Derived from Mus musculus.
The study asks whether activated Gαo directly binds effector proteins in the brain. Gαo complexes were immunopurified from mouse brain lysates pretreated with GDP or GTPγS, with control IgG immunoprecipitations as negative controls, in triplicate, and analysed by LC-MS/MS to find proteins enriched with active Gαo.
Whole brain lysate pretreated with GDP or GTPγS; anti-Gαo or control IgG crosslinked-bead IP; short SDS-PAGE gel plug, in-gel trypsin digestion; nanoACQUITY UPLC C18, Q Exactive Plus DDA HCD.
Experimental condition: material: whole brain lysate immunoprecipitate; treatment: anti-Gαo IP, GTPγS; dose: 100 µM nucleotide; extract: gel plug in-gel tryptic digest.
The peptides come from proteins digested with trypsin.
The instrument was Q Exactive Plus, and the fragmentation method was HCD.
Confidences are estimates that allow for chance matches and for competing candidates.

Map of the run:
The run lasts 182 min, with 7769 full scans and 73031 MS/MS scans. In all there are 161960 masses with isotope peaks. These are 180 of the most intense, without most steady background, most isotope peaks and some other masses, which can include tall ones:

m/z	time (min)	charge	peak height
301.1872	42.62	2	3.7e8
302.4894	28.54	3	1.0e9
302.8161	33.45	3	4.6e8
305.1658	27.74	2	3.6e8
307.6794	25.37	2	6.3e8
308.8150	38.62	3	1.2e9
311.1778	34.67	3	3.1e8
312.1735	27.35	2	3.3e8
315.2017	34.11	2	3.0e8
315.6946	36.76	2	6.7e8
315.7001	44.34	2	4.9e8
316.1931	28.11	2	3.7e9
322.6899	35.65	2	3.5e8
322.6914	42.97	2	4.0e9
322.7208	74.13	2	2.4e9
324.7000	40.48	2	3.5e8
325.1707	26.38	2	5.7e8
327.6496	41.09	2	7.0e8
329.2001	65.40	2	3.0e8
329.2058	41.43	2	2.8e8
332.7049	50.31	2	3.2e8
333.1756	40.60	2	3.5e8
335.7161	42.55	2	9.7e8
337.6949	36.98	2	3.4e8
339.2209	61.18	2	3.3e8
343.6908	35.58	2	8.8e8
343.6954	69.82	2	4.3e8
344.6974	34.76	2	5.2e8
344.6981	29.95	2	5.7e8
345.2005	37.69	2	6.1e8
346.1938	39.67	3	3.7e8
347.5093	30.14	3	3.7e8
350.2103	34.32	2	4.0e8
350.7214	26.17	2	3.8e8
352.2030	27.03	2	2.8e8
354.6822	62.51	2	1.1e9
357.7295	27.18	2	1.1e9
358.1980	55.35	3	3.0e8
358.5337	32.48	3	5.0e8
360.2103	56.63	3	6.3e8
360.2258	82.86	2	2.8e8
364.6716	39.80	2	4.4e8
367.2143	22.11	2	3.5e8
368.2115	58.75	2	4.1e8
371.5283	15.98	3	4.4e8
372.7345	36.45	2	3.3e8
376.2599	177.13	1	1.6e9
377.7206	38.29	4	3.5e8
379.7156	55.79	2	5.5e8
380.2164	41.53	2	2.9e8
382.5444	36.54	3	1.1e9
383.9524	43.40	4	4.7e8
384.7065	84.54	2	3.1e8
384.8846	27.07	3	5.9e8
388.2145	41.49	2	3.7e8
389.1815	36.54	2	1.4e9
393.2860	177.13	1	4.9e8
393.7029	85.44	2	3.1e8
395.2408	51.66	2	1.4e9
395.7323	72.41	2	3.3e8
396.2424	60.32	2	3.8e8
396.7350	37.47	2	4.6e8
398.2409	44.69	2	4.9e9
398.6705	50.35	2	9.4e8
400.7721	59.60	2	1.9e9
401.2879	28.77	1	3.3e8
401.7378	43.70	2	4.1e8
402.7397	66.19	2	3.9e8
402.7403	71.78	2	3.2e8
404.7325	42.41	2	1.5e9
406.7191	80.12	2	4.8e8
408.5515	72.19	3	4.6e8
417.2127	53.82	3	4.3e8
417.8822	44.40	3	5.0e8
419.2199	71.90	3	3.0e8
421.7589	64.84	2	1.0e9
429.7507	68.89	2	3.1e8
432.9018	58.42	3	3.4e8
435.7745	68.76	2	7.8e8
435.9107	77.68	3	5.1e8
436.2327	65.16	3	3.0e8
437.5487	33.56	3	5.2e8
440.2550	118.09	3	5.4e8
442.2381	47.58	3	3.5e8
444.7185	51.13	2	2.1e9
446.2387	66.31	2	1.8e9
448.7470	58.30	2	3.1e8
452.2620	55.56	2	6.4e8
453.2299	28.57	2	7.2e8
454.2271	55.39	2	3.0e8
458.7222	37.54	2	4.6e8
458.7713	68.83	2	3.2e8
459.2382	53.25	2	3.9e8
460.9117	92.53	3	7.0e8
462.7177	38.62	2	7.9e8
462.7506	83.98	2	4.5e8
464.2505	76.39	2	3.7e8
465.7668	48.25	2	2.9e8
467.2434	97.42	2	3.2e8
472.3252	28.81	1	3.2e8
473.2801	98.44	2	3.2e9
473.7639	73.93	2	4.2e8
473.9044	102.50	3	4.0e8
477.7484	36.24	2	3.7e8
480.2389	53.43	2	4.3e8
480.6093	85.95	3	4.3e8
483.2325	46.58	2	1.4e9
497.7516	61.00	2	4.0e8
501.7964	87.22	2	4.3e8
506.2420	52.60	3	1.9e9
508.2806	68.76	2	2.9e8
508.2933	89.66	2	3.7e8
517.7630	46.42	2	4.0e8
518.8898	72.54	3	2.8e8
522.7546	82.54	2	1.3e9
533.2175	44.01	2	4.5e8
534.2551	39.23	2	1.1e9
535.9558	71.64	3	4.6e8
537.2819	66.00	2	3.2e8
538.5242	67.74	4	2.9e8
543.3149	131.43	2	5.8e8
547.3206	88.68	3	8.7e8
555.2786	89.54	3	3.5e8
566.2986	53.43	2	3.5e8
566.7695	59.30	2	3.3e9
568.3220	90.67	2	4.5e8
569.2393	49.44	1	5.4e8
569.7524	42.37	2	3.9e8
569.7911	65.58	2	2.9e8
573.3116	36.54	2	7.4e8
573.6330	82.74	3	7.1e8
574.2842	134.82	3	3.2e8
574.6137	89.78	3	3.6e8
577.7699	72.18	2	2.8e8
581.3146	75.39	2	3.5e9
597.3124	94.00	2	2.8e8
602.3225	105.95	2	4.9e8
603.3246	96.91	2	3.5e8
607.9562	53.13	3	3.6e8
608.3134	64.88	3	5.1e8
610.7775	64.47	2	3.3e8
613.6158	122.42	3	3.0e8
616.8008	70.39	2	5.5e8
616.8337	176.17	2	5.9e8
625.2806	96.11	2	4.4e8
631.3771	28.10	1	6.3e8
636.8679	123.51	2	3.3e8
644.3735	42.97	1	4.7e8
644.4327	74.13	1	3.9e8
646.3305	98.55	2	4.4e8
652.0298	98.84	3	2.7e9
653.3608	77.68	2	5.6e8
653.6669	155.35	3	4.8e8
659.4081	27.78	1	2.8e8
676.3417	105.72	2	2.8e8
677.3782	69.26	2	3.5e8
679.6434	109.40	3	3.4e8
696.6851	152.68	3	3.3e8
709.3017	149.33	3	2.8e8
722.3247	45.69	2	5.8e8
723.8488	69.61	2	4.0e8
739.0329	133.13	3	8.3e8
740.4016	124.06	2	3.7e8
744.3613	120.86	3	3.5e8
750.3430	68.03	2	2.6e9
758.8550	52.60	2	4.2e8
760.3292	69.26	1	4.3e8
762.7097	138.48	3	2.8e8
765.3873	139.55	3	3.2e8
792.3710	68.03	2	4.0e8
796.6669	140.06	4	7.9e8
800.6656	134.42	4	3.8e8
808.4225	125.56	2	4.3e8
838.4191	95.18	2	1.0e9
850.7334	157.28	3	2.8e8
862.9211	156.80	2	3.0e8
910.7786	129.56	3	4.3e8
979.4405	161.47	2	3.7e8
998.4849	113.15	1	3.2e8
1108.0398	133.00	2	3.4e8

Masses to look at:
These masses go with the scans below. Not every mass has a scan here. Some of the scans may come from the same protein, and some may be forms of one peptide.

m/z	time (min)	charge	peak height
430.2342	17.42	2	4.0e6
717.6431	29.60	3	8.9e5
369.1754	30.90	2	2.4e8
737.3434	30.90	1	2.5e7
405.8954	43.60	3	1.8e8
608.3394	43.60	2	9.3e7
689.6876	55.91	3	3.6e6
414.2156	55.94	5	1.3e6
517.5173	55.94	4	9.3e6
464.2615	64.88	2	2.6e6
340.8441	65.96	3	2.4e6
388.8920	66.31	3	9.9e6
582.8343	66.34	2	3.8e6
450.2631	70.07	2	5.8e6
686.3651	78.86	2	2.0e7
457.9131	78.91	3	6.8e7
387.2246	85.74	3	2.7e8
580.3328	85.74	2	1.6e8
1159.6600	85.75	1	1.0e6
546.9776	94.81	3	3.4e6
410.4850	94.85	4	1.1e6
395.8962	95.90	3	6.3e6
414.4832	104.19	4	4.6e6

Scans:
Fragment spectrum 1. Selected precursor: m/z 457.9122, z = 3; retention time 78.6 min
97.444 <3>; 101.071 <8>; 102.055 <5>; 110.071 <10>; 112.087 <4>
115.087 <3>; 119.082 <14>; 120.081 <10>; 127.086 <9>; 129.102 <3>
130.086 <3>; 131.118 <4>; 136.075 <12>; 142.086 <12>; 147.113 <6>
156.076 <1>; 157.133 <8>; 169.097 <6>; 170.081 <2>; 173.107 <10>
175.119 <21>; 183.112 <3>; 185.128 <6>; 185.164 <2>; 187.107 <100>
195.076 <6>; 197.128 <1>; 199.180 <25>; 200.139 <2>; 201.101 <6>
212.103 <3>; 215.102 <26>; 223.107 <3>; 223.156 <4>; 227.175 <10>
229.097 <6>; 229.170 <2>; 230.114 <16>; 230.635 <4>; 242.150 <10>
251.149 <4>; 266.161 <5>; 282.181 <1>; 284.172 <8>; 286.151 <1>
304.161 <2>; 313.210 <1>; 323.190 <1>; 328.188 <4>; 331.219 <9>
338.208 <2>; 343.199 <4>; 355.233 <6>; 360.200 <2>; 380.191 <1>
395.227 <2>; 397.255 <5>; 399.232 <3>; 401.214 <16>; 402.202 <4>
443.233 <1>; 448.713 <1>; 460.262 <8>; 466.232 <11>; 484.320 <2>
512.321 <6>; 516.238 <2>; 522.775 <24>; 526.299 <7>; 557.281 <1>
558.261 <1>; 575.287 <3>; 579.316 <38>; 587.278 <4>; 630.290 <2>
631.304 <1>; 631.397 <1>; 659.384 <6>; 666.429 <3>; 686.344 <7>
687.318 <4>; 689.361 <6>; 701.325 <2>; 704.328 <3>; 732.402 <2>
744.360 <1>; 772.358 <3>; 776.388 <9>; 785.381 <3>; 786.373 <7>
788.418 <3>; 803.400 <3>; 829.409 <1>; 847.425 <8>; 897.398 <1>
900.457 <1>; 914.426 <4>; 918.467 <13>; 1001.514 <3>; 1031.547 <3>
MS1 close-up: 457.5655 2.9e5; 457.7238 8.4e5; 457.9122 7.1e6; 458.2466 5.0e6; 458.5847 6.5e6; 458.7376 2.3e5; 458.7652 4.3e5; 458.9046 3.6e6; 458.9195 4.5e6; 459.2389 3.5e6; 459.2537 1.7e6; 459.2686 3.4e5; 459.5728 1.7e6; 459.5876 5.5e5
Possible sequences:
* DVLLQVEDERR - very strong
Ion assignments: 175.119 -> y1 +R; 331.219 -> y2 +R; 460.262 -> y3 +E; 230.635 -> y3^2; 575.287 -> y4 +D; 704.328 -> y5 +E; 803.400 -> y6 +V; 402.202 -> y6^2; 466.232 -> y7^2 +Q; 522.775 -> y8^2 +L; 579.316 -> y9^2 +L; 215.102 -> b2 +DV; 328.188 -> b3 +L; 313.210 -> y2-H2O; 443.233 -> y3-NH3; 557.281 -> y4-H2O; 558.261 -> y4-NH3; 786.373 -> y6-NH3; 914.426 -> y7-NH3; 187.107 -> a2; 199.180 -> int. LL-CO; 227.175 -> int. LL; 242.150 -> int. LQ; 286.151 -> int. ER; 355.233 -> int. LLQ; 101.071 -> Imm-Q; 102.055 -> Imm-E; 112.087 -> Imm-R-NH3

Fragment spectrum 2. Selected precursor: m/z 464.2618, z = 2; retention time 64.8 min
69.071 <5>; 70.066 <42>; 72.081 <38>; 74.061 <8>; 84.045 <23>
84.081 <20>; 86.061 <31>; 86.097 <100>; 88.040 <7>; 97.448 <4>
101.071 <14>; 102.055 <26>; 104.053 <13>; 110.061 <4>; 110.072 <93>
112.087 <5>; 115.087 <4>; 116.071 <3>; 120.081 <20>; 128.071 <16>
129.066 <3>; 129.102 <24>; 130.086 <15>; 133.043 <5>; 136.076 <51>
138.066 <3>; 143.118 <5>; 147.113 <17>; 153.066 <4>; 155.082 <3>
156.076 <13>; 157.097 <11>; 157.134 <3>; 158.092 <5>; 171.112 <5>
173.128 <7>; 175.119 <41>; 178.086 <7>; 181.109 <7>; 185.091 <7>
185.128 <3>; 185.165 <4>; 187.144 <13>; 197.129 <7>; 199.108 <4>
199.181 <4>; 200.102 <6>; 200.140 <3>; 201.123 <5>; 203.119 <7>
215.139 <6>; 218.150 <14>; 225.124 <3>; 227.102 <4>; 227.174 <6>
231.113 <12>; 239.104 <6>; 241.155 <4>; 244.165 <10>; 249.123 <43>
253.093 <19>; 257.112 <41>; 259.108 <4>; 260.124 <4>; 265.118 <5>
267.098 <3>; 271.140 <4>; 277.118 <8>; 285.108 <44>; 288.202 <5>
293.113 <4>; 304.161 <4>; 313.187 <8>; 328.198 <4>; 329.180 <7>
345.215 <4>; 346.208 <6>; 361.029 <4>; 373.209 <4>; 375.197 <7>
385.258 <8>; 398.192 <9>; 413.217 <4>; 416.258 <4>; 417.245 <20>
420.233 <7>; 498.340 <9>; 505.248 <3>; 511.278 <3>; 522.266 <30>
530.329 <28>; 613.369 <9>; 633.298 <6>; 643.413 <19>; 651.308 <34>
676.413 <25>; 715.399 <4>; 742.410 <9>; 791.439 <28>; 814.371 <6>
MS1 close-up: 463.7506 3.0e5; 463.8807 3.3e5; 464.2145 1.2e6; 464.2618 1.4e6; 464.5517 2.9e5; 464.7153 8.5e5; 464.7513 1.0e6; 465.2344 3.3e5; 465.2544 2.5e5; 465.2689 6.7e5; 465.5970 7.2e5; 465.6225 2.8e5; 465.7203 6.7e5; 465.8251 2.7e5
Possible sequences:
* [+26.0157]-EEILAQAK - strong
Ion assignments: 147.113 -> y1 +K; 218.150 -> y2 +A; 346.208 -> y3 +Q; 417.245 -> y4 +A; 530.329 -> y5 +L; 643.413 -> y6 +I; 285.108 -> b2 +[+26.0157]-EE; 398.192 -> b3 +I; 511.278 -> b4 +L; 129.102 -> y1-H2O; 130.086 -> y1-NH3; 200.140 -> y2-H2O; 201.123 -> y2-NH3; 328.198 -> y3-H2O; 329.180 -> y3-NH3; 267.098 -> b2-H2O; 128.071 -> a1; 257.112 -> a2; 271.140 -> int. AQA; 313.187 -> int. LAQ; 84.045 -> Imm-E-H2O; 84.081 -> Imm-K-NH3; 86.097 -> Imm-L/I; 101.071 -> Imm-Q; 102.055 -> Imm-E

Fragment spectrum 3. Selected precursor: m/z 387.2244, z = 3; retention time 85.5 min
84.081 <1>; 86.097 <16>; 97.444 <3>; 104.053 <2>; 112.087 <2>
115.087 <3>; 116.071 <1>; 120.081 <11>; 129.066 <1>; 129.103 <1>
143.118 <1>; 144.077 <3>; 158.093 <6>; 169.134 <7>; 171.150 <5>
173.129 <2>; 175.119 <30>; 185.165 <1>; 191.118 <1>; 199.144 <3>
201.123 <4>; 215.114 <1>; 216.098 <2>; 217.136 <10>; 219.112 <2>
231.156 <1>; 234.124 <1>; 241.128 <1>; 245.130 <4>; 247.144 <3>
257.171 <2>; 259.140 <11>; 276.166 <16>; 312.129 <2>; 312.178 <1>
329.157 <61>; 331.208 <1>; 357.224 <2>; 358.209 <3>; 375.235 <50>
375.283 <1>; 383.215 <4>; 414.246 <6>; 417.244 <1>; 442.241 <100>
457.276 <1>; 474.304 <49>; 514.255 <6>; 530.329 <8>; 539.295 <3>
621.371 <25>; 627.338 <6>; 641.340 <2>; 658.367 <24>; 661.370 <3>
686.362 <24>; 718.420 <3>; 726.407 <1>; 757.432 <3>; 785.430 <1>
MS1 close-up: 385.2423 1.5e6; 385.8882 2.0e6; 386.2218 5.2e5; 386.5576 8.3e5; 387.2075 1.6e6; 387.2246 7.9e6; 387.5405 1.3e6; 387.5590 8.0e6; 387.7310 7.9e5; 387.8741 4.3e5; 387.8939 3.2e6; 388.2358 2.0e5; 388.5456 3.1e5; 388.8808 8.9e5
Possible sequences:
* RGDLPFVVTR - very strong
Ion assignments: 175.119 -> y1 +R; 276.166 -> y2 +T; 375.235 -> y3 +V; 474.304 -> y4 +V; 621.371 -> y5 +F; 718.420 -> y6 +P; 329.157 -> b3 +RGD; 442.241 -> b4 +L; 539.295 -> b5 +P; 686.362 -> b6 +F; 785.430 -> b7 +V; 158.093 -> y1-NH3; 259.140 -> y2-NH3; 357.224 -> y3-H2O; 358.209 -> y3-NH3; 457.276 -> y4-NH3; 312.129 -> b3-NH3; 414.246 -> a4; 658.367 -> a6; 757.432 -> a7; 171.150 -> int. VV-CO; 173.129 -> int. VT-CO; 199.144 -> int. VV; 201.123 -> int. VT; 217.136 -> int. PF-CO; 245.130 -> int. PF; 247.144 -> int. FV; 86.097 -> Imm-L/I; 112.087 -> Imm-R-NH3; 120.081 -> Imm-F

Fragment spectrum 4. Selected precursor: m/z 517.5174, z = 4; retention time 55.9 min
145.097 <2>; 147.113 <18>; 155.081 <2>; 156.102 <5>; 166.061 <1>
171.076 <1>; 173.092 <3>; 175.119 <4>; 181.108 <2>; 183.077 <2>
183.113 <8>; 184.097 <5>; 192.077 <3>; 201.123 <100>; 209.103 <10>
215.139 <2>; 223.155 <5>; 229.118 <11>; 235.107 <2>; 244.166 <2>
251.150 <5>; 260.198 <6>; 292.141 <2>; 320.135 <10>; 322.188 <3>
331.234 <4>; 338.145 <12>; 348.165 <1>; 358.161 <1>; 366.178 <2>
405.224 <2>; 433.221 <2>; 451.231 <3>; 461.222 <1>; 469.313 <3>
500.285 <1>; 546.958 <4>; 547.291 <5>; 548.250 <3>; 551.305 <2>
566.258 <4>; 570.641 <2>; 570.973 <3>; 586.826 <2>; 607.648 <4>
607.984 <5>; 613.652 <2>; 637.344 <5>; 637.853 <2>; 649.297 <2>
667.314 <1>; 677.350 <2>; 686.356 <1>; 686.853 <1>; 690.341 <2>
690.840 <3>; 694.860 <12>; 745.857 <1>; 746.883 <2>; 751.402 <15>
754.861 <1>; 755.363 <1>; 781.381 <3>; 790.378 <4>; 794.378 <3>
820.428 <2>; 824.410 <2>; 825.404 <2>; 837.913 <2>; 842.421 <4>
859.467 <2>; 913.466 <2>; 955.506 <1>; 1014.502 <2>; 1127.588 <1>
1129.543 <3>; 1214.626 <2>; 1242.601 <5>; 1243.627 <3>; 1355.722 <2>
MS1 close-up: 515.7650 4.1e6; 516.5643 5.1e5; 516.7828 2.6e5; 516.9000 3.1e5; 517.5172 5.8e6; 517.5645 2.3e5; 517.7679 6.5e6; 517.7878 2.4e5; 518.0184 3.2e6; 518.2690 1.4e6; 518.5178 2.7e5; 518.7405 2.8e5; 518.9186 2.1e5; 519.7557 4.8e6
Possible sequences:
* DLEAHIDTANKNREEAIK - very strong
Ion assignments: 147.113 -> y1 +K; 260.198 -> y2 +I; 331.234 -> y3 +A; 859.467 -> y7; 551.305 -> y9^2 +NK; 586.826 -> y10^2 +A; 637.344 -> y11^2 +T; 694.860 -> y12^2 +D; 751.402 -> y13^2 +I; 546.958 -> y14^3 +H; 570.641 -> y15^3 +A; 613.652 -> y16^3 +E; 229.118 -> b2 +DL; 358.161 -> b3 +E; 566.258 -> b5 +AH; 794.378 -> b7 +ID; 686.356 -> y12-NH3^2; 548.250 -> b5-H2O; 201.123 -> a2; 145.097 -> int. TA-CO; 155.081 -> int. TA-H2O; 173.092 -> int. TA; 181.108 -> int. AH-CO; 209.103 -> int. AH; 223.155 -> int. HI-CO; 251.150 -> int. HI; 320.135 -> int. EAH-H2O; 322.188 -> int. AHI; 338.145 -> int. EAH; 366.178 -> int. HID; 451.231 -> int. LEAH; 547.291 -> y14^3 iso1; 570.973 -> y15^3 iso1; 686.853 -> y12-NH3^2 iso1

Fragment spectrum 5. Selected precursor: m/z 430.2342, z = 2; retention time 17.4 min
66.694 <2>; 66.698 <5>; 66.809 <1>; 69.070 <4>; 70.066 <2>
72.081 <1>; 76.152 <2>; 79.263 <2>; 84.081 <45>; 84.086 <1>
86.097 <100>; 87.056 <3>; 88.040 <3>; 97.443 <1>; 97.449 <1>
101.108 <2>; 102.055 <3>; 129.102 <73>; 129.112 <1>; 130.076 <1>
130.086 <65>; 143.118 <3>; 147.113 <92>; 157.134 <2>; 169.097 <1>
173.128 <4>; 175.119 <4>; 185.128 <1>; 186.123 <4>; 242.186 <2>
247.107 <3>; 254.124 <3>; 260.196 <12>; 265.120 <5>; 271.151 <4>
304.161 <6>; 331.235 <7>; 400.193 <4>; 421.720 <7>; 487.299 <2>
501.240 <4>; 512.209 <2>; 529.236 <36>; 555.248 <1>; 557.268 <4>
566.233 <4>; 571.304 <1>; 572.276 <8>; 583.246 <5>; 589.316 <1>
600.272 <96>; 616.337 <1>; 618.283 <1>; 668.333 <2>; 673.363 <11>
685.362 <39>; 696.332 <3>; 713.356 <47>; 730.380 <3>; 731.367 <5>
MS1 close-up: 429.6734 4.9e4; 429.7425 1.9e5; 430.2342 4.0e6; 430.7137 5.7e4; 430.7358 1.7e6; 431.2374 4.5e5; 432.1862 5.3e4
Against scan 4, the neutral mass is about 1207.59 Da lighter. The peaks in common include that scan's y1, y2 and y3.
Possible sequences:
* NREEAIK - very strong
Ion assignments: 147.113 -> y1 +K; 260.196 -> y2 +I; 331.235 -> y3 +A; 589.316 -> y5 +EE; 271.151 -> b2 +NR; 400.193 -> b3 +E; 529.236 -> b4 +E; 265.120 -> b4^2; 600.272 -> b5 +A; 713.356 -> b6 +I; 129.102 -> y1-H2O; 130.086 -> y1-NH3; 242.186 -> y2-H2O; 571.304 -> y5-H2O; 254.124 -> b2-NH3; 512.209 -> b4-NH3; 583.246 -> b5-NH3; 696.332 -> b6-NH3; 87.056 -> a1; 501.240 -> a4; 572.276 -> a5; 685.362 -> a6; 421.720 -> parent-NH3^2; 157.134 -> int. AI-CO; 185.128 -> int. AI; 84.081 -> Imm-K-NH3; 86.097 -> Imm-L/I; 101.108 -> Imm-K; 102.055 -> Imm-E; 129.112 -> Imm-R

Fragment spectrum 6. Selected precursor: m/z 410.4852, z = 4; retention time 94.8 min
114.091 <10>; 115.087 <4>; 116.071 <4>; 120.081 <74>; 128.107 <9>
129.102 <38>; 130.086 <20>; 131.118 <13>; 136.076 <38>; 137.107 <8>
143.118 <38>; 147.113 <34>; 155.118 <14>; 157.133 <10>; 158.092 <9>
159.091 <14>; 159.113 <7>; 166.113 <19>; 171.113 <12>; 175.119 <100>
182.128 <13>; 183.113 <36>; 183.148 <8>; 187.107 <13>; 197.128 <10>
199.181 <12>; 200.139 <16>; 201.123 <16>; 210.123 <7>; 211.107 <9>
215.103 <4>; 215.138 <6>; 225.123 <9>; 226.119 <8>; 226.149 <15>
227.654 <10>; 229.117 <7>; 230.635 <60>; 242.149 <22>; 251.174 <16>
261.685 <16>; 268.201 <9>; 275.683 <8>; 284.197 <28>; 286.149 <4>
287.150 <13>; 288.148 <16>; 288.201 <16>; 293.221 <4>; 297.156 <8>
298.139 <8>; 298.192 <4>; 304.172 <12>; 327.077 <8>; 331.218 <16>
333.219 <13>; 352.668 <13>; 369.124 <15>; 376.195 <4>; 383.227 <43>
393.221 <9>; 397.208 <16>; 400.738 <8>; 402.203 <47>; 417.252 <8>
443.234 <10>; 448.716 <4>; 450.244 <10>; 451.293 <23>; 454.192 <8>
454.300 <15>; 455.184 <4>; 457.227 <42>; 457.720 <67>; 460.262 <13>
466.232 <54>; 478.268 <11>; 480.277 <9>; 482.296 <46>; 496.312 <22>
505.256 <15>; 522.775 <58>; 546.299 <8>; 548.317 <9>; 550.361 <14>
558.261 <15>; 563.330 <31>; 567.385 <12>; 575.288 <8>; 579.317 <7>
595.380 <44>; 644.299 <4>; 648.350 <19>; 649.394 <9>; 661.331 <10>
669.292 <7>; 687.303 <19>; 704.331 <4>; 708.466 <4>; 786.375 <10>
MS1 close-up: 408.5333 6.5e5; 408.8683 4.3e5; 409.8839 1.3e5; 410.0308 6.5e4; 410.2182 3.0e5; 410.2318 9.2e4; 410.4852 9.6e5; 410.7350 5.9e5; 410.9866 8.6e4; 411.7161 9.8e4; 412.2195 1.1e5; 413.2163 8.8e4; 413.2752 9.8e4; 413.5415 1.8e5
Compared with scan 1, this peptide measures about 267.20 Da heavier. Recurring here: that scan's y3, y3^2, y4, y5, y6^2, y7^2, y8^2 and y9^2. Moved by the same mass: scan 1's b2 to 482.296 (b4 here), b3 to 595.380 (b5 here).
Possible sequences:
* [+26.0157]-LKDVLLQVEDERR - strong
Ion assignments: 175.119 -> y1 +R; 331.218 -> y2 +R; 166.113 -> y2^2; 460.262 -> y3 +E; 230.635 -> y3^2; 575.288 -> y4 +D; 288.148 -> y4^2; 704.331 -> y5 +E; 352.668 -> y5^2; 402.203 -> y6^2 +V; 466.232 -> y7^2 +Q; 522.775 -> y8^2 +L; 579.317 -> y9^2 +L; 268.201 -> b2 +[+26.0157]-LK; 383.227 -> b3 +D; 482.296 -> b4 +V; 595.380 -> b5 +L; 298.192 -> b5^2; 708.466 -> b6 +L; 158.092 -> y1-NH3; 443.234 -> y3-NH3; 558.261 -> y4-NH3; 687.303 -> y5-NH3; 786.375 -> y6-NH3; 457.227 -> y7-H2O^2; 457.720 -> y7-NH3^2; 251.174 -> b2-NH3; 183.113 -> b3-H2O^2; 454.300 -> a4; 567.385 -> a5; 187.107 -> int. DV-CO; 201.123 -> int. VE-CO; 211.107 -> int. VE-H2O; 215.103 -> int. DV; 229.117 -> int. VE; 242.149 -> int. LQ; 286.149 -> int. ER

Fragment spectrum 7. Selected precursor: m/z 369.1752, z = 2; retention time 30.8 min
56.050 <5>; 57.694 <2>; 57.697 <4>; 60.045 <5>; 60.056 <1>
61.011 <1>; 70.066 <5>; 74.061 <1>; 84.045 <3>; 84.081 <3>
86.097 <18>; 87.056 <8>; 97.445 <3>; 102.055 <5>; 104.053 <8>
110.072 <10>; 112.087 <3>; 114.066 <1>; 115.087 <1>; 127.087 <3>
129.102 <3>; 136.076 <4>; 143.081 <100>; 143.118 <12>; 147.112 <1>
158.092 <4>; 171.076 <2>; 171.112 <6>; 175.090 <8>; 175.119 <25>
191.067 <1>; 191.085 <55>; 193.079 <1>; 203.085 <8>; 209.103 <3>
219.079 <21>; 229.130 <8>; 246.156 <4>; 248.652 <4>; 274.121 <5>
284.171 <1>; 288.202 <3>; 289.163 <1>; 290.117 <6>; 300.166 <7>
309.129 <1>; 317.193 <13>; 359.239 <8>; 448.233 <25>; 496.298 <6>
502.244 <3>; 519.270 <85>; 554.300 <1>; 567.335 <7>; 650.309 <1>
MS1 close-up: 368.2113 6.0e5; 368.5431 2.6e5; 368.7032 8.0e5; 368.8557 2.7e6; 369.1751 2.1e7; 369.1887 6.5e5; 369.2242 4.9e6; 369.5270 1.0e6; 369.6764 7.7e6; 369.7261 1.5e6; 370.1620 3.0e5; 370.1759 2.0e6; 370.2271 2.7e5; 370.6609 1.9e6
Possible sequences:
* SMAMAAR - very strong
Ion assignments: 175.119 -> y1 +R; 246.156 -> y2 +A; 317.193 -> y3 +A; 448.233 -> y4 +M; 519.270 -> y5 +A; 650.309 -> y6 +M; 219.079 -> b2 +SM; 290.117 -> b3 +A; 158.092 -> y1-NH3; 229.130 -> y2-NH3; 300.166 -> y3-NH3; 502.244 -> y5-NH3; 60.045 -> a1; 191.085 -> a2; 115.087 -> int. AA-CO; 143.081 -> int. AA; 175.090 -> int. MA-CO; 203.085 -> int. MA; 274.121 -> int. AMA; 104.053 -> Imm-M; 112.087 -> Imm-R-NH3

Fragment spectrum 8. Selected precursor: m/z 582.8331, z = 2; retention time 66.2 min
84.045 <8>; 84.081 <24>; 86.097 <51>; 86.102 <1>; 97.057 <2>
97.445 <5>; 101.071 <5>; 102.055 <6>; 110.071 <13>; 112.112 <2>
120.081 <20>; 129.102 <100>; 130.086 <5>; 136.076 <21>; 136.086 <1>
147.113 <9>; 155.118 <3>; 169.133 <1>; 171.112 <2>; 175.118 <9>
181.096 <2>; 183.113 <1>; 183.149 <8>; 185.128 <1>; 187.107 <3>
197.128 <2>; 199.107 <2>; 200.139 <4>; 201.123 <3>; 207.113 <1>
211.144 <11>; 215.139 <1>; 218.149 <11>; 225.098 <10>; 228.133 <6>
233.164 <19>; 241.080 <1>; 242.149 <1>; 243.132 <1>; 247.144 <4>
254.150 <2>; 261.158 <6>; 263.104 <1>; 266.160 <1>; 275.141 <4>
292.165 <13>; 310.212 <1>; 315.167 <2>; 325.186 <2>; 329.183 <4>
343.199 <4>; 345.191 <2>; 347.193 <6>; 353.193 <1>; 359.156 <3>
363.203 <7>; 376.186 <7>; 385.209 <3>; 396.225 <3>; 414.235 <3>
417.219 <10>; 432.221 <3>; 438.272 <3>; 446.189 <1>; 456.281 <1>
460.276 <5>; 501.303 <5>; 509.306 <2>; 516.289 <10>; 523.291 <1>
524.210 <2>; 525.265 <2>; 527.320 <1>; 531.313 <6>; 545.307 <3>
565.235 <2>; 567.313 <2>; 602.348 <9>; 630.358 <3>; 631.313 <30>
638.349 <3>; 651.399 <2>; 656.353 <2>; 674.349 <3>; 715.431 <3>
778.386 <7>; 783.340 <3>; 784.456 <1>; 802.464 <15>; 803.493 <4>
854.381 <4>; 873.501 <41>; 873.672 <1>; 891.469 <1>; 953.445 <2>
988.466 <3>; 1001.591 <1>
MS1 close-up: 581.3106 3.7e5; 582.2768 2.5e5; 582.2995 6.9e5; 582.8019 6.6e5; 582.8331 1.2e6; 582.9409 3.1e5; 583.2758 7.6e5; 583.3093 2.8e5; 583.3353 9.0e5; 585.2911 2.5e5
Possible sequences:
* YKASIAALEAK - very strong
Ion assignments: 147.113 -> y1 +K; 218.149 -> y2 +A; 347.193 -> y3 +E; 460.276 -> y4 +L; 531.313 -> y5 +A; 266.160 -> y5^2; 602.348 -> y6 +A; 715.431 -> y7 +I; 802.464 -> y8 +S; 873.501 -> y9 +A; 1001.591 -> y10 +K; 501.303 -> y10^2; 292.165 -> b2 +YK; 363.203 -> b3 +A; 129.102 -> y1-H2O; 130.086 -> y1-NH3; 200.139 -> y2-H2O; 201.123 -> y2-NH3; 329.183 -> y3-H2O; 784.456 -> y8-H2O; 275.141 -> b2-NH3; 345.191 -> b3-H2O; 432.221 -> b4-H2O; 545.307 -> b5-H2O; 343.199 -> int. ASIA; 385.209 -> int. AALE; 84.045 -> Imm-E-H2O; 84.081 -> Imm-K-NH3; 86.097 -> Imm-L/I; 102.055 -> Imm-E; 136.076 -> Imm-Y

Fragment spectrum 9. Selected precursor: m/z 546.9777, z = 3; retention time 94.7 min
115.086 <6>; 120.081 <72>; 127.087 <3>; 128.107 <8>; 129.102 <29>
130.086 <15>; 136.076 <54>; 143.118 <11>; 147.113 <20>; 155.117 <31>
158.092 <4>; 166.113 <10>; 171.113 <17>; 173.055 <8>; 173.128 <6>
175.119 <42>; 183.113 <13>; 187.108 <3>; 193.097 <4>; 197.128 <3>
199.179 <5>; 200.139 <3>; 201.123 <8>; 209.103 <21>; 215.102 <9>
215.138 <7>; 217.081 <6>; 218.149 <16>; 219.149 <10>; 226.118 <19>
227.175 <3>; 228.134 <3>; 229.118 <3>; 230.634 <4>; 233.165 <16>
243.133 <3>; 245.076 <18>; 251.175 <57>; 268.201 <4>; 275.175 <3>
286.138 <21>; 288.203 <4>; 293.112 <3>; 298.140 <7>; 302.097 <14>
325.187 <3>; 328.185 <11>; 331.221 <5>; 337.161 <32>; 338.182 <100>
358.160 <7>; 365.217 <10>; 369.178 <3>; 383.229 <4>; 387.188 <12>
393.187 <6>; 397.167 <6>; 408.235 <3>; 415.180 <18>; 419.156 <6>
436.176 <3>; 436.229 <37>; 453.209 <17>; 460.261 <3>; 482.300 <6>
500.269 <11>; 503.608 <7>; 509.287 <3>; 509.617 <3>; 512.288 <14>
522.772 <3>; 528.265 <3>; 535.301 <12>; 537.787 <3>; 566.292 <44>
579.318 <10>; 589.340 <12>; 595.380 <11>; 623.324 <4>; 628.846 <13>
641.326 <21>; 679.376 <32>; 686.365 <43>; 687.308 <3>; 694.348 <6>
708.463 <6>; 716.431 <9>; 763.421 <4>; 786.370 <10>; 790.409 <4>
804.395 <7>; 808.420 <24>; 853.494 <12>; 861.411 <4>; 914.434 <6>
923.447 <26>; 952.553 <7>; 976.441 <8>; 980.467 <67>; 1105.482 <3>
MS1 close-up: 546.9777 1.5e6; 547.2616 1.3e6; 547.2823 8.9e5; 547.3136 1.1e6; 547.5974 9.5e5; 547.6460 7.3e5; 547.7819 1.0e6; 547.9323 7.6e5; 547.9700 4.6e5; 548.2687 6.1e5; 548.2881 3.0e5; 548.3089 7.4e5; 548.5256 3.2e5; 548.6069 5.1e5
Same neutral mass as scan 6, in a different charge state and at about the same time. Recurring here: scan 6's b6, y1, y2, y2^2, y3, y3^2, y8^2 and y9^2.
Possible sequences:
* [+26.0157]-LKDVLLQVEDERR - moderate
Ion assignments: 175.119 -> y1 +R; 331.221 -> y2 +R; 166.113 -> y2^2; 460.261 -> y3 +E; 230.634 -> y3^2; 522.772 -> y8^2; 579.318 -> y9^2 +L; 628.846 -> y10^2 +V; 686.365 -> y11^2 +D; 268.201 -> b2 +[+26.0157]-LK; 383.229 -> b3 +D; 482.300 -> b4 +V; 595.380 -> b5 +L; 708.463 -> b6 +L; 158.092 -> y1-NH3; 687.308 -> y5-NH3; 786.370 -> y6-NH3; 914.434 -> y7-NH3; 251.175 -> b2-NH3; 365.217 -> b3-H2O; 183.113 -> b3-H2O^2

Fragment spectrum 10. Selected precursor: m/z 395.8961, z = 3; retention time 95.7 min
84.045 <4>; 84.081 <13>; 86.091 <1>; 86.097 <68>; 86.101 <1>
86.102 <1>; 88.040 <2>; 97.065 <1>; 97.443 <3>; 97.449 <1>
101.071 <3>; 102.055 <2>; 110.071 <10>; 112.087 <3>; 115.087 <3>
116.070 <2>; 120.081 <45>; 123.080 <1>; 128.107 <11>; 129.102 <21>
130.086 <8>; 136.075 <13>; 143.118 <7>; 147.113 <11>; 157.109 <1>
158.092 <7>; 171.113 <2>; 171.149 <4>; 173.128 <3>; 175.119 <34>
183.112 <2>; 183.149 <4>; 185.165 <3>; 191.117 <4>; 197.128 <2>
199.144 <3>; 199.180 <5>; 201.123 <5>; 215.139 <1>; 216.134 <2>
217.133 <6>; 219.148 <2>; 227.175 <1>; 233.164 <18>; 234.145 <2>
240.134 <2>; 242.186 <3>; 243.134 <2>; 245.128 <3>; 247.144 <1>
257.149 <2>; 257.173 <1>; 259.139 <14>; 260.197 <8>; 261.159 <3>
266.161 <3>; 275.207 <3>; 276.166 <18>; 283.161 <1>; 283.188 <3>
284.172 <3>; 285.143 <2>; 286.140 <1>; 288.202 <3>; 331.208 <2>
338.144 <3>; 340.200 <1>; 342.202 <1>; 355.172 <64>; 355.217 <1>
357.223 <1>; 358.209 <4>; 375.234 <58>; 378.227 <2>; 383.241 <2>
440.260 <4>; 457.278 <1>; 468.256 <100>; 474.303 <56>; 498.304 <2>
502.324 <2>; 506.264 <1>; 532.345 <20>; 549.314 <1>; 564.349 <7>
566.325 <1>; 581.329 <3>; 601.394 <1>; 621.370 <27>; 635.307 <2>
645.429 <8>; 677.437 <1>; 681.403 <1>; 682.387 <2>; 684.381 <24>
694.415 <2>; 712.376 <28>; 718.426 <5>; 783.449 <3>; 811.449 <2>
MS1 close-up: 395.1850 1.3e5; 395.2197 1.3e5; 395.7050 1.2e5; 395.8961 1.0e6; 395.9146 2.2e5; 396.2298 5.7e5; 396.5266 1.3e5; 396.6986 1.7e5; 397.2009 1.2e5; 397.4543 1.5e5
Compared with scan 3, this peptide measures about 26.02 Da heavier. Shared peaks include scan 3's y1, y2, y3, y4, y5 and y6. Shifted by that mass: that scan's b3 to 355.172, b4 to 468.256, b6 to 712.376, b7 to 811.449.
Possible sequences:
* [+26.0157]-RGDLPFVVTR - moderate
Ion assignments: 175.119 -> y1 +R; 276.166 -> y2 +T; 375.234 -> y3 +V; 474.303 -> y4 +V; 621.370 -> y5 +F; 718.426 -> y6 +P; 355.172 -> b3 +[+26.0157]-RGD; 468.256 -> b4 +L; 283.161 -> b5^2 +P; 712.376 -> b6 +F; 811.449 -> b7 +V; 157.109 -> y1-H2O; 158.092 -> y1-NH3; 259.139 -> y2-NH3; 357.223 -> y3-H2O; 358.209 -> y3-NH3; 457.278 -> y4-NH3; 338.144 -> b3-NH3; 440.260 -> a4; 684.381 -> a6; 783.449 -> a7; 171.149 -> int. VV-CO; 173.128 -> int. VT-CO; 183.112 -> int. VT-H2O; 199.144 -> int. VV; 201.123 -> int. VT; 217.133 -> int. PF-CO; 219.148 -> int. FV-CO; 245.128 -> int. PF; 247.144 -> int. FV; 286.140 -> int. GDL; 86.097 -> Imm-L/I; 88.040 -> Imm-D; 112.087 -> Imm-R-NH3; 120.081 -> Imm-F

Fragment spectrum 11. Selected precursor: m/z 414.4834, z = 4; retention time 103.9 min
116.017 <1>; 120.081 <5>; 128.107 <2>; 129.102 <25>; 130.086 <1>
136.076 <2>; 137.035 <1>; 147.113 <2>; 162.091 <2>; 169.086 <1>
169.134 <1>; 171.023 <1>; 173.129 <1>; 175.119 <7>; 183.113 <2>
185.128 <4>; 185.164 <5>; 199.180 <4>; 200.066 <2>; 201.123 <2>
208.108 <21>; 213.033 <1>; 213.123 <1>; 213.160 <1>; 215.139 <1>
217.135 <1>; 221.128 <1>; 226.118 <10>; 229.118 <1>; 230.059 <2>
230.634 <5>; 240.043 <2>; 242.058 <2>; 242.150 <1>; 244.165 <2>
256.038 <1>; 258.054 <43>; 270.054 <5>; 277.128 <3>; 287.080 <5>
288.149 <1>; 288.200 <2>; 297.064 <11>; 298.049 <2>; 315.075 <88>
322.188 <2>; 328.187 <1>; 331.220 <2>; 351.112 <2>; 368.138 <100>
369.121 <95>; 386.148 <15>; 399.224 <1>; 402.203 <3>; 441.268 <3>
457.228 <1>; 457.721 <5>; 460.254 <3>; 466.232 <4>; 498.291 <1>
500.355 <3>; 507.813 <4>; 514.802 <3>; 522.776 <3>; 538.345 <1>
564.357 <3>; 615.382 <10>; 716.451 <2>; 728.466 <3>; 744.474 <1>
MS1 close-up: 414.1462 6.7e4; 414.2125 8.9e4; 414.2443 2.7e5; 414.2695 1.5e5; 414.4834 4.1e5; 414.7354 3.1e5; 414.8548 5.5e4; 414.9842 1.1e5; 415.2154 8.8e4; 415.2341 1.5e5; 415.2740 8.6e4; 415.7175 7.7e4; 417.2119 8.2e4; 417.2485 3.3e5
Possible sequences:
* [+42.0106]-LKDVLLQVEDERR - weak
Ion assignments: 175.119 -> y1 +R; 331.220 -> y2 +R; 230.634 -> y3^2 +E; 288.149 -> y4^2 +D; 402.203 -> y6^2 +VE; 466.232 -> y7^2 +Q; 522.776 -> y8^2 +L; 399.224 -> b3 +[+42.0106]-LKD; 498.291 -> b4 +V; 457.228 -> y7-H2O^2; 457.721 -> y7-NH3^2; 128.107 -> a1

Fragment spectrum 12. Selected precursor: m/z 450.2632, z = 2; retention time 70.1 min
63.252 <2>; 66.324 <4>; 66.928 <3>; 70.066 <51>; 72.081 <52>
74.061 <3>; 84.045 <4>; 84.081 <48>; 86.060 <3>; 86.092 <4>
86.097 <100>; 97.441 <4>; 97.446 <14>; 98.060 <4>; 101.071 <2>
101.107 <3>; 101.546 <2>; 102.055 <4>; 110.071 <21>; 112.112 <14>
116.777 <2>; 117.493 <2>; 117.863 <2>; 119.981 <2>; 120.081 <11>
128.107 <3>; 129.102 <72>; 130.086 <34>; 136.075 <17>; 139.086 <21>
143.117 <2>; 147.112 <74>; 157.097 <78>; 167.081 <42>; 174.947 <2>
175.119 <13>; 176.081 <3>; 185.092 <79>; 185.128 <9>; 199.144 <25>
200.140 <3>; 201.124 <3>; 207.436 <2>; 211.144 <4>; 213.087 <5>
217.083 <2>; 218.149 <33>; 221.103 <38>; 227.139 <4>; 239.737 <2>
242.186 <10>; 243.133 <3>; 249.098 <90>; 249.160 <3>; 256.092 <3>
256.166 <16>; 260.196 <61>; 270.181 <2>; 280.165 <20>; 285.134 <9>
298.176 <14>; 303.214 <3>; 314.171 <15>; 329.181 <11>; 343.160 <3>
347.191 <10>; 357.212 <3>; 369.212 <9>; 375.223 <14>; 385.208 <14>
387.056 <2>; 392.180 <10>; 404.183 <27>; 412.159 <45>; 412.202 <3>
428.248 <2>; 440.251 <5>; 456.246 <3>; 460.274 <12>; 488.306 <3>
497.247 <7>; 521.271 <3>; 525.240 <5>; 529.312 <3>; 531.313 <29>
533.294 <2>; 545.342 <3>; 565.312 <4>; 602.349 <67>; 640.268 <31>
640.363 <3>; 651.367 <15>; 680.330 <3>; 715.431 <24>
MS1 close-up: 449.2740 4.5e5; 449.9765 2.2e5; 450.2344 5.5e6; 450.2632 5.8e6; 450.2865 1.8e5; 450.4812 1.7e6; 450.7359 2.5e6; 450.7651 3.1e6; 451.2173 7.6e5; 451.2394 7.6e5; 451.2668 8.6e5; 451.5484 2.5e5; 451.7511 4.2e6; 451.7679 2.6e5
Relative to scan 8, the neutral mass is about 265.14 Da lighter. Recurring here: that scan's y1, y2, y3, y4, y5, y6 and y7. Moved by the same mass: that scan's b3 to 98.060 (b1 here).
Possible sequences:
* [+26.0157]-ASIAALEAK - strong
Ion assignments: 147.112 -> y1 +K; 218.149 -> y2 +A; 347.191 -> y3 +E; 460.274 -> y4 +L; 531.313 -> y5 +A; 602.349 -> y6 +A; 715.431 -> y7 +I; 98.060 -> b1 +[+26.0157]-A; 185.092 -> b2 +S; 298.176 -> b3 +I; 369.212 -> b4 +A; 440.251 -> b5 +A; 129.102 -> y1-H2O; 130.086 -> y1-NH3; 200.140 -> y2-H2O; 201.124 -> y2-NH3; 329.181 -> y3-H2O; 167.081 -> b2-H2O; 280.165 -> b3-H2O; 70.066 -> a1; 157.097 -> a2; 270.181 -> a3; 185.128 -> int. IA; 243.133 -> int. LE; 256.166 -> int. IAA; 314.171 -> int. ALE; 385.208 -> int. AALE; 84.045 -> Imm-E-H2O; 84.081 -> Imm-K-NH3; 86.097 -> Imm-L/I; 101.107 -> Imm-K; 102.055 -> Imm-E

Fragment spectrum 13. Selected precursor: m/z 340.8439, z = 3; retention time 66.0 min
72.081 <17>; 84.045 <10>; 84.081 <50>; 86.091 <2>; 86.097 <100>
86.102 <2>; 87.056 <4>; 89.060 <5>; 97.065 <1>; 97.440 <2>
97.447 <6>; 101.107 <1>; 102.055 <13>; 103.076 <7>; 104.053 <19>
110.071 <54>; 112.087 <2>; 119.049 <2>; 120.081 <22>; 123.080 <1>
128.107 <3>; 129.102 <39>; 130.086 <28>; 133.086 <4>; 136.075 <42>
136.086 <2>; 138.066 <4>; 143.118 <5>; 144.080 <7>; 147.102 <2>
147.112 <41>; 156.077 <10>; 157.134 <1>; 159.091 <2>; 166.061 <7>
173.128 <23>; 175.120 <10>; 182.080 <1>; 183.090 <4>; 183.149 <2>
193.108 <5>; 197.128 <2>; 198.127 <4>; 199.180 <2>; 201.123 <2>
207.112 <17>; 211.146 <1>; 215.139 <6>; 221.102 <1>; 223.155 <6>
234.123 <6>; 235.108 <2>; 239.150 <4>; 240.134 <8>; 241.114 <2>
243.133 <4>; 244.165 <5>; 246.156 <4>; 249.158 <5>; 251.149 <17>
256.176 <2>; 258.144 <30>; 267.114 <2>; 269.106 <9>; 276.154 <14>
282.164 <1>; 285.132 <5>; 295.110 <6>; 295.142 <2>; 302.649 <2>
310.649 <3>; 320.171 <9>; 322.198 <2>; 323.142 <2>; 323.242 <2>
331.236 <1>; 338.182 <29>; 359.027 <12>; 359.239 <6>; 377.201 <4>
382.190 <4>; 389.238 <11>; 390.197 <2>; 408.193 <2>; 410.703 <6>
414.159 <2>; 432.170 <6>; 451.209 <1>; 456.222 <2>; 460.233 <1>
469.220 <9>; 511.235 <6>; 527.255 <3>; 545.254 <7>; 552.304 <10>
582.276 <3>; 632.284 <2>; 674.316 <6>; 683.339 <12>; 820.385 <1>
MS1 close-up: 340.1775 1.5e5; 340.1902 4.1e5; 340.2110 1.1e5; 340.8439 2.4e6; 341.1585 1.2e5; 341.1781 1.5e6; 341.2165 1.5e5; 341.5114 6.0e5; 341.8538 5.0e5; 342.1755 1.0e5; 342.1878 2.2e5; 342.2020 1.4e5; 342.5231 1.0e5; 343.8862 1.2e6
Possible sequences:
* SLHMYLEK - very strong
Ion assignments: 147.112 -> y1 +K; 276.154 -> y2 +E; 389.238 -> y3 +L; 552.304 -> y4 +Y; 683.339 -> y5 +M; 410.703 -> y6^2 +H; 201.123 -> b2 +SL; 338.182 -> b3 +H; 469.220 -> b4 +M; 632.284 -> b5 +Y; 129.102 -> y1-H2O; 130.086 -> y1-NH3; 258.144 -> y2-H2O; 320.171 -> b3-H2O; 451.209 -> b4-H2O; 173.128 -> a2; 215.139 -> int. LE-CO; 223.155 -> int. LH-CO; 243.133 -> int. LE; 251.149 -> int. LH; 267.114 -> int. MY-CO; 269.106 -> int. HM; 295.110 -> int. MY; 382.190 -> int. LHM; 408.193 -> int. MYL; 432.170 -> int. HMY; 545.254 -> int. LHMY; 84.045 -> Imm-E-H2O; 84.081 -> Imm-K-NH3; 86.097 -> Imm-L/I; 101.107 -> Imm-K; 102.055 -> Imm-E; 104.053 -> Imm-M; 110.071 -> Imm-H; 136.075 -> Imm-Y

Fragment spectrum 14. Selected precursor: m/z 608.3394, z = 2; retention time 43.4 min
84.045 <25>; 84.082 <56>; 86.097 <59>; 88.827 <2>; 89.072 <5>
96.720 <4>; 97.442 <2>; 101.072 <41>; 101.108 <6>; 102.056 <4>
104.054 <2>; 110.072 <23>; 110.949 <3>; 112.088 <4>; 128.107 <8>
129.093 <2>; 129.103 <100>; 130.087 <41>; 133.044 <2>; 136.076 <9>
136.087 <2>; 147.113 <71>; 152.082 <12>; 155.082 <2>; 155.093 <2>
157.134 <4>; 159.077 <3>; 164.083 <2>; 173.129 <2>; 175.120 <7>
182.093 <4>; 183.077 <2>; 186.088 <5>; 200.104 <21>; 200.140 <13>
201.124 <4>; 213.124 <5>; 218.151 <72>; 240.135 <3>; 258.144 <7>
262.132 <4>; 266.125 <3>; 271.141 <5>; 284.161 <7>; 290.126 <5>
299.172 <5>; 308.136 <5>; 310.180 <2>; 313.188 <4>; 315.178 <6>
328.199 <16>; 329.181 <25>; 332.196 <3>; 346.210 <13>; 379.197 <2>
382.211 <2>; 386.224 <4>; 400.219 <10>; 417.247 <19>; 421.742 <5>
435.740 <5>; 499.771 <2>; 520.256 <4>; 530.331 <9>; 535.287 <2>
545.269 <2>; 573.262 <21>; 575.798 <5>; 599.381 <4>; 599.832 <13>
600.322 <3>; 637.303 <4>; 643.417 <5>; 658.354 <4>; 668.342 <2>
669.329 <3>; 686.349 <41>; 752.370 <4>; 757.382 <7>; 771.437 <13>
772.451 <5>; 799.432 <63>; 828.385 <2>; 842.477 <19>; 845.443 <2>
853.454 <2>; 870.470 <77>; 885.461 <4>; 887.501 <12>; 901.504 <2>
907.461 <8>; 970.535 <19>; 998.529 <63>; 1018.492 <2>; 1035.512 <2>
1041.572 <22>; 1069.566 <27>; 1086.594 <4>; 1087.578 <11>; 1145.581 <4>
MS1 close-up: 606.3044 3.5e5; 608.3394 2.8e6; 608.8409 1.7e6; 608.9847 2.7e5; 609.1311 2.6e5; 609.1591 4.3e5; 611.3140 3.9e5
Against scan 2, this peptide measures about 288.16 Da heavier. Recurring here: scan 2's y1, y2, y3, y4, y5 and y6. Shifted by that mass: that scan's b2 to 573.262 (b5 here), b3 to 686.349 (b6 here), b4 to 799.432 (b7 here).
Possible sequences:
* ASREEILAQAK - very strong
Ion assignments: 147.113 -> y1 +K; 218.151 -> y2 +A; 346.210 -> y3 +Q; 417.247 -> y4 +A; 530.331 -> y5 +L; 643.417 -> y6 +I; 772.451 -> y7 +E; 901.504 -> y8 +E; 159.077 -> b2 +AS; 315.178 -> b3 +R; 573.262 -> b5 +EE; 686.349 -> b6 +I; 799.432 -> b7 +L; 400.219 -> b7^2; 870.470 -> b8 +A; 435.740 -> b8^2; 998.529 -> b9 +Q; 499.771 -> b9^2; 1069.566 -> b10 +A; 535.287 -> b10^2; 129.103 -> y1-H2O; 130.087 -> y1-NH3; 200.140 -> y2-H2O; 201.124 -> y2-NH3; 328.199 -> y3-H2O; 329.181 -> y3-NH3; 668.342 -> b6-H2O; 545.269 -> a5; 658.354 -> a6; 771.437 -> a7; 842.477 -> a8; 970.535 -> a9; 1041.572 -> a10; 599.832 -> parent-NH3^2; 200.104 -> int. AQ; 271.141 -> int. AQA; 313.188 -> int. LAQ; 84.045 -> Imm-E-H2O; 84.082 -> Imm-K-NH3; 86.097 -> Imm-L/I; 101.072 -> Imm-Q; 101.108 -> Imm-K; 102.056 -> Imm-E; 112.088 -> Imm-R-NH3

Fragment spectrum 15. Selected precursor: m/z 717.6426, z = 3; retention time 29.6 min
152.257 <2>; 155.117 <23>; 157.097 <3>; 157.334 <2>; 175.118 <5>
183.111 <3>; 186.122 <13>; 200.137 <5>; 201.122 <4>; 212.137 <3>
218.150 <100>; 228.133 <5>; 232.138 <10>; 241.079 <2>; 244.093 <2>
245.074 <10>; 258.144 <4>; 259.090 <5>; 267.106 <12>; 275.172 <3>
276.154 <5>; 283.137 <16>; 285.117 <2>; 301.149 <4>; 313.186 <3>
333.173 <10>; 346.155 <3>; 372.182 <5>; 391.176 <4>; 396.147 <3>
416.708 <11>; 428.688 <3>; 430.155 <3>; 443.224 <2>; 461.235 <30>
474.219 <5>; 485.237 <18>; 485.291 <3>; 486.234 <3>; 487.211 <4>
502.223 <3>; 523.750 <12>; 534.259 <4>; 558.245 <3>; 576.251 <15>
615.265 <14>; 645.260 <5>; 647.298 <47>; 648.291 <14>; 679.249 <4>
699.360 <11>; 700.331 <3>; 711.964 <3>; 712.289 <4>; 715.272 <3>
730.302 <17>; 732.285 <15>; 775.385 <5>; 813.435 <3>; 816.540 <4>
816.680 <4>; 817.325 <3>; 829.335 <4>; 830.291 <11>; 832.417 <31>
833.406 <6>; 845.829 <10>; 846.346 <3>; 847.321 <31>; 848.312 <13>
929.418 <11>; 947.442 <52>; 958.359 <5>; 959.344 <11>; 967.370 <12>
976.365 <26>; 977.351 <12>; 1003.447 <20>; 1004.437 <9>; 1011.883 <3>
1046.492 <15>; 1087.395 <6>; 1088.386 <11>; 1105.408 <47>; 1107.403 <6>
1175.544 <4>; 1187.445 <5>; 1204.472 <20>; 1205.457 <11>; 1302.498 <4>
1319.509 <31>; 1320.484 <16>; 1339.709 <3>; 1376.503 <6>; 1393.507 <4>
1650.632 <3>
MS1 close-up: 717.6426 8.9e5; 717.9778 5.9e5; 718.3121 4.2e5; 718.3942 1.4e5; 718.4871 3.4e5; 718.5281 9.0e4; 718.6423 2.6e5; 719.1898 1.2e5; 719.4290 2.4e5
Possible sequences:
* [+26.0157]-KGTGDC[+57.0215]SDEEVDGKADGADAK - strong
Ion assignments: 218.150 -> y2 +AK; 333.173 -> y3 +D; 461.235 -> y5 +GA; 576.251 -> y6 +D; 647.298 -> y7 +A; 775.385 -> y8 +K; 832.417 -> y9 +G; 416.708 -> y9^2; 947.442 -> y10 +D; 474.219 -> y10^2; 1046.492 -> y11 +V; 523.750 -> y11^2; 1175.544 -> y12 +E; 155.117 -> b1 +[+26.0157]-K; 212.137 -> b2 +G; 313.186 -> b3 +T; 157.097 -> b3^2; 485.237 -> b5 +GD; 645.260 -> b6 +C[+57.0215]; 732.285 -> b7 +S; 847.321 -> b8 +D; 976.365 -> b9 +E; 1105.408 -> b10 +E; 1204.472 -> b11 +V; 1319.509 -> b12 +D; 1376.503 -> b13 +G; 200.137 -> y2-H2O; 201.122 -> y2-NH3; 443.224 -> y5-H2O; 558.245 -> y6-H2O; 929.418 -> y10-H2O; 715.272 -> b7-NH3; 830.291 -> b8-NH3; 958.359 -> b9-H2O; 959.344 -> b9-NH3; 1087.395 -> b10-H2O; 1088.386 -> b10-NH3; 1187.445 -> b11-NH3; 1302.498 -> b12-NH3; 711.964 -> parent-NH3^3; 186.122 -> int. GK; 241.079 -> int. EE-H2O; 244.093 -> int. ADG; 245.074 -> int. DE; 259.090 -> int. EE; 301.149 -> int. DGK

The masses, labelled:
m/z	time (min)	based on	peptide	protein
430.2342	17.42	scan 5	NREEAIK	Myh9
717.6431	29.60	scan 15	[+26.0157]-KGTGDC[+57.0215]SDEEVDGKADGADAK	Myh9
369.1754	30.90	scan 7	SMAMAAR	Myh9
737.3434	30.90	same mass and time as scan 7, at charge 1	SMAMAAR	Myh9
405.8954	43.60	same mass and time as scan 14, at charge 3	ASREEILAQAK	Myh9
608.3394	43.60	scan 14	ASREEILAQAK	Myh9
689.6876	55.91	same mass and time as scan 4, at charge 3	DLEAHIDTANKNREEAIK	Myh9
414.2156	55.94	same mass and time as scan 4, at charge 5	DLEAHIDTANKNREEAIK	Myh9
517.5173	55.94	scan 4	DLEAHIDTANKNREEAIK	Myh9
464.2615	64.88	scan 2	[+26.0157]-EEILAQAK	Myh9
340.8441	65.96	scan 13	SLHMYLEK	Eci1
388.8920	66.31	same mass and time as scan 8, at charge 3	YKASIAALEAK	Myh9
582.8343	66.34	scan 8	YKASIAALEAK	Myh9
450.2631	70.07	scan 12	[+26.0157]-ASIAALEAK	Myh9
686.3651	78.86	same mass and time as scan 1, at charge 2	DVLLQVEDERR	Myh9
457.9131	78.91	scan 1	DVLLQVEDERR	Myh9
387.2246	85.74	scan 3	RGDLPFVVTR	Myh9
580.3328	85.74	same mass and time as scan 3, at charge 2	RGDLPFVVTR	Myh9
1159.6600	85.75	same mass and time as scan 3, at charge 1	RGDLPFVVTR	Myh9
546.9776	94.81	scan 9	[+26.0157]-LKDVLLQVEDERR (uncertain)	Myh9, if the peptide is right
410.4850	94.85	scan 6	[+26.0157]-LKDVLLQVEDERR	Myh9
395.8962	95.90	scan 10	[+26.0157]-RGDLPFVVTR (uncertain)	Myh9, if the peptide is right
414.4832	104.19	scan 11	[+42.0106]-LKDVLLQVEDERR (only a guess)	Myh9, if the peptide is right

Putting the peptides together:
- Scans 1, 2, 3, 4, 5, 6, 7, 8, 12, 14 and 15: 11 peptides of Myosin-9 (Myh9, Q8VDD5). These scans cover residues 1606-1612, 1621-1638, 1659-1669, 1805-1815, 1844-1856, 1923-1932 and 1937-1957 of its 1960 residues. Scans 9, 10 and 11 may belong here too.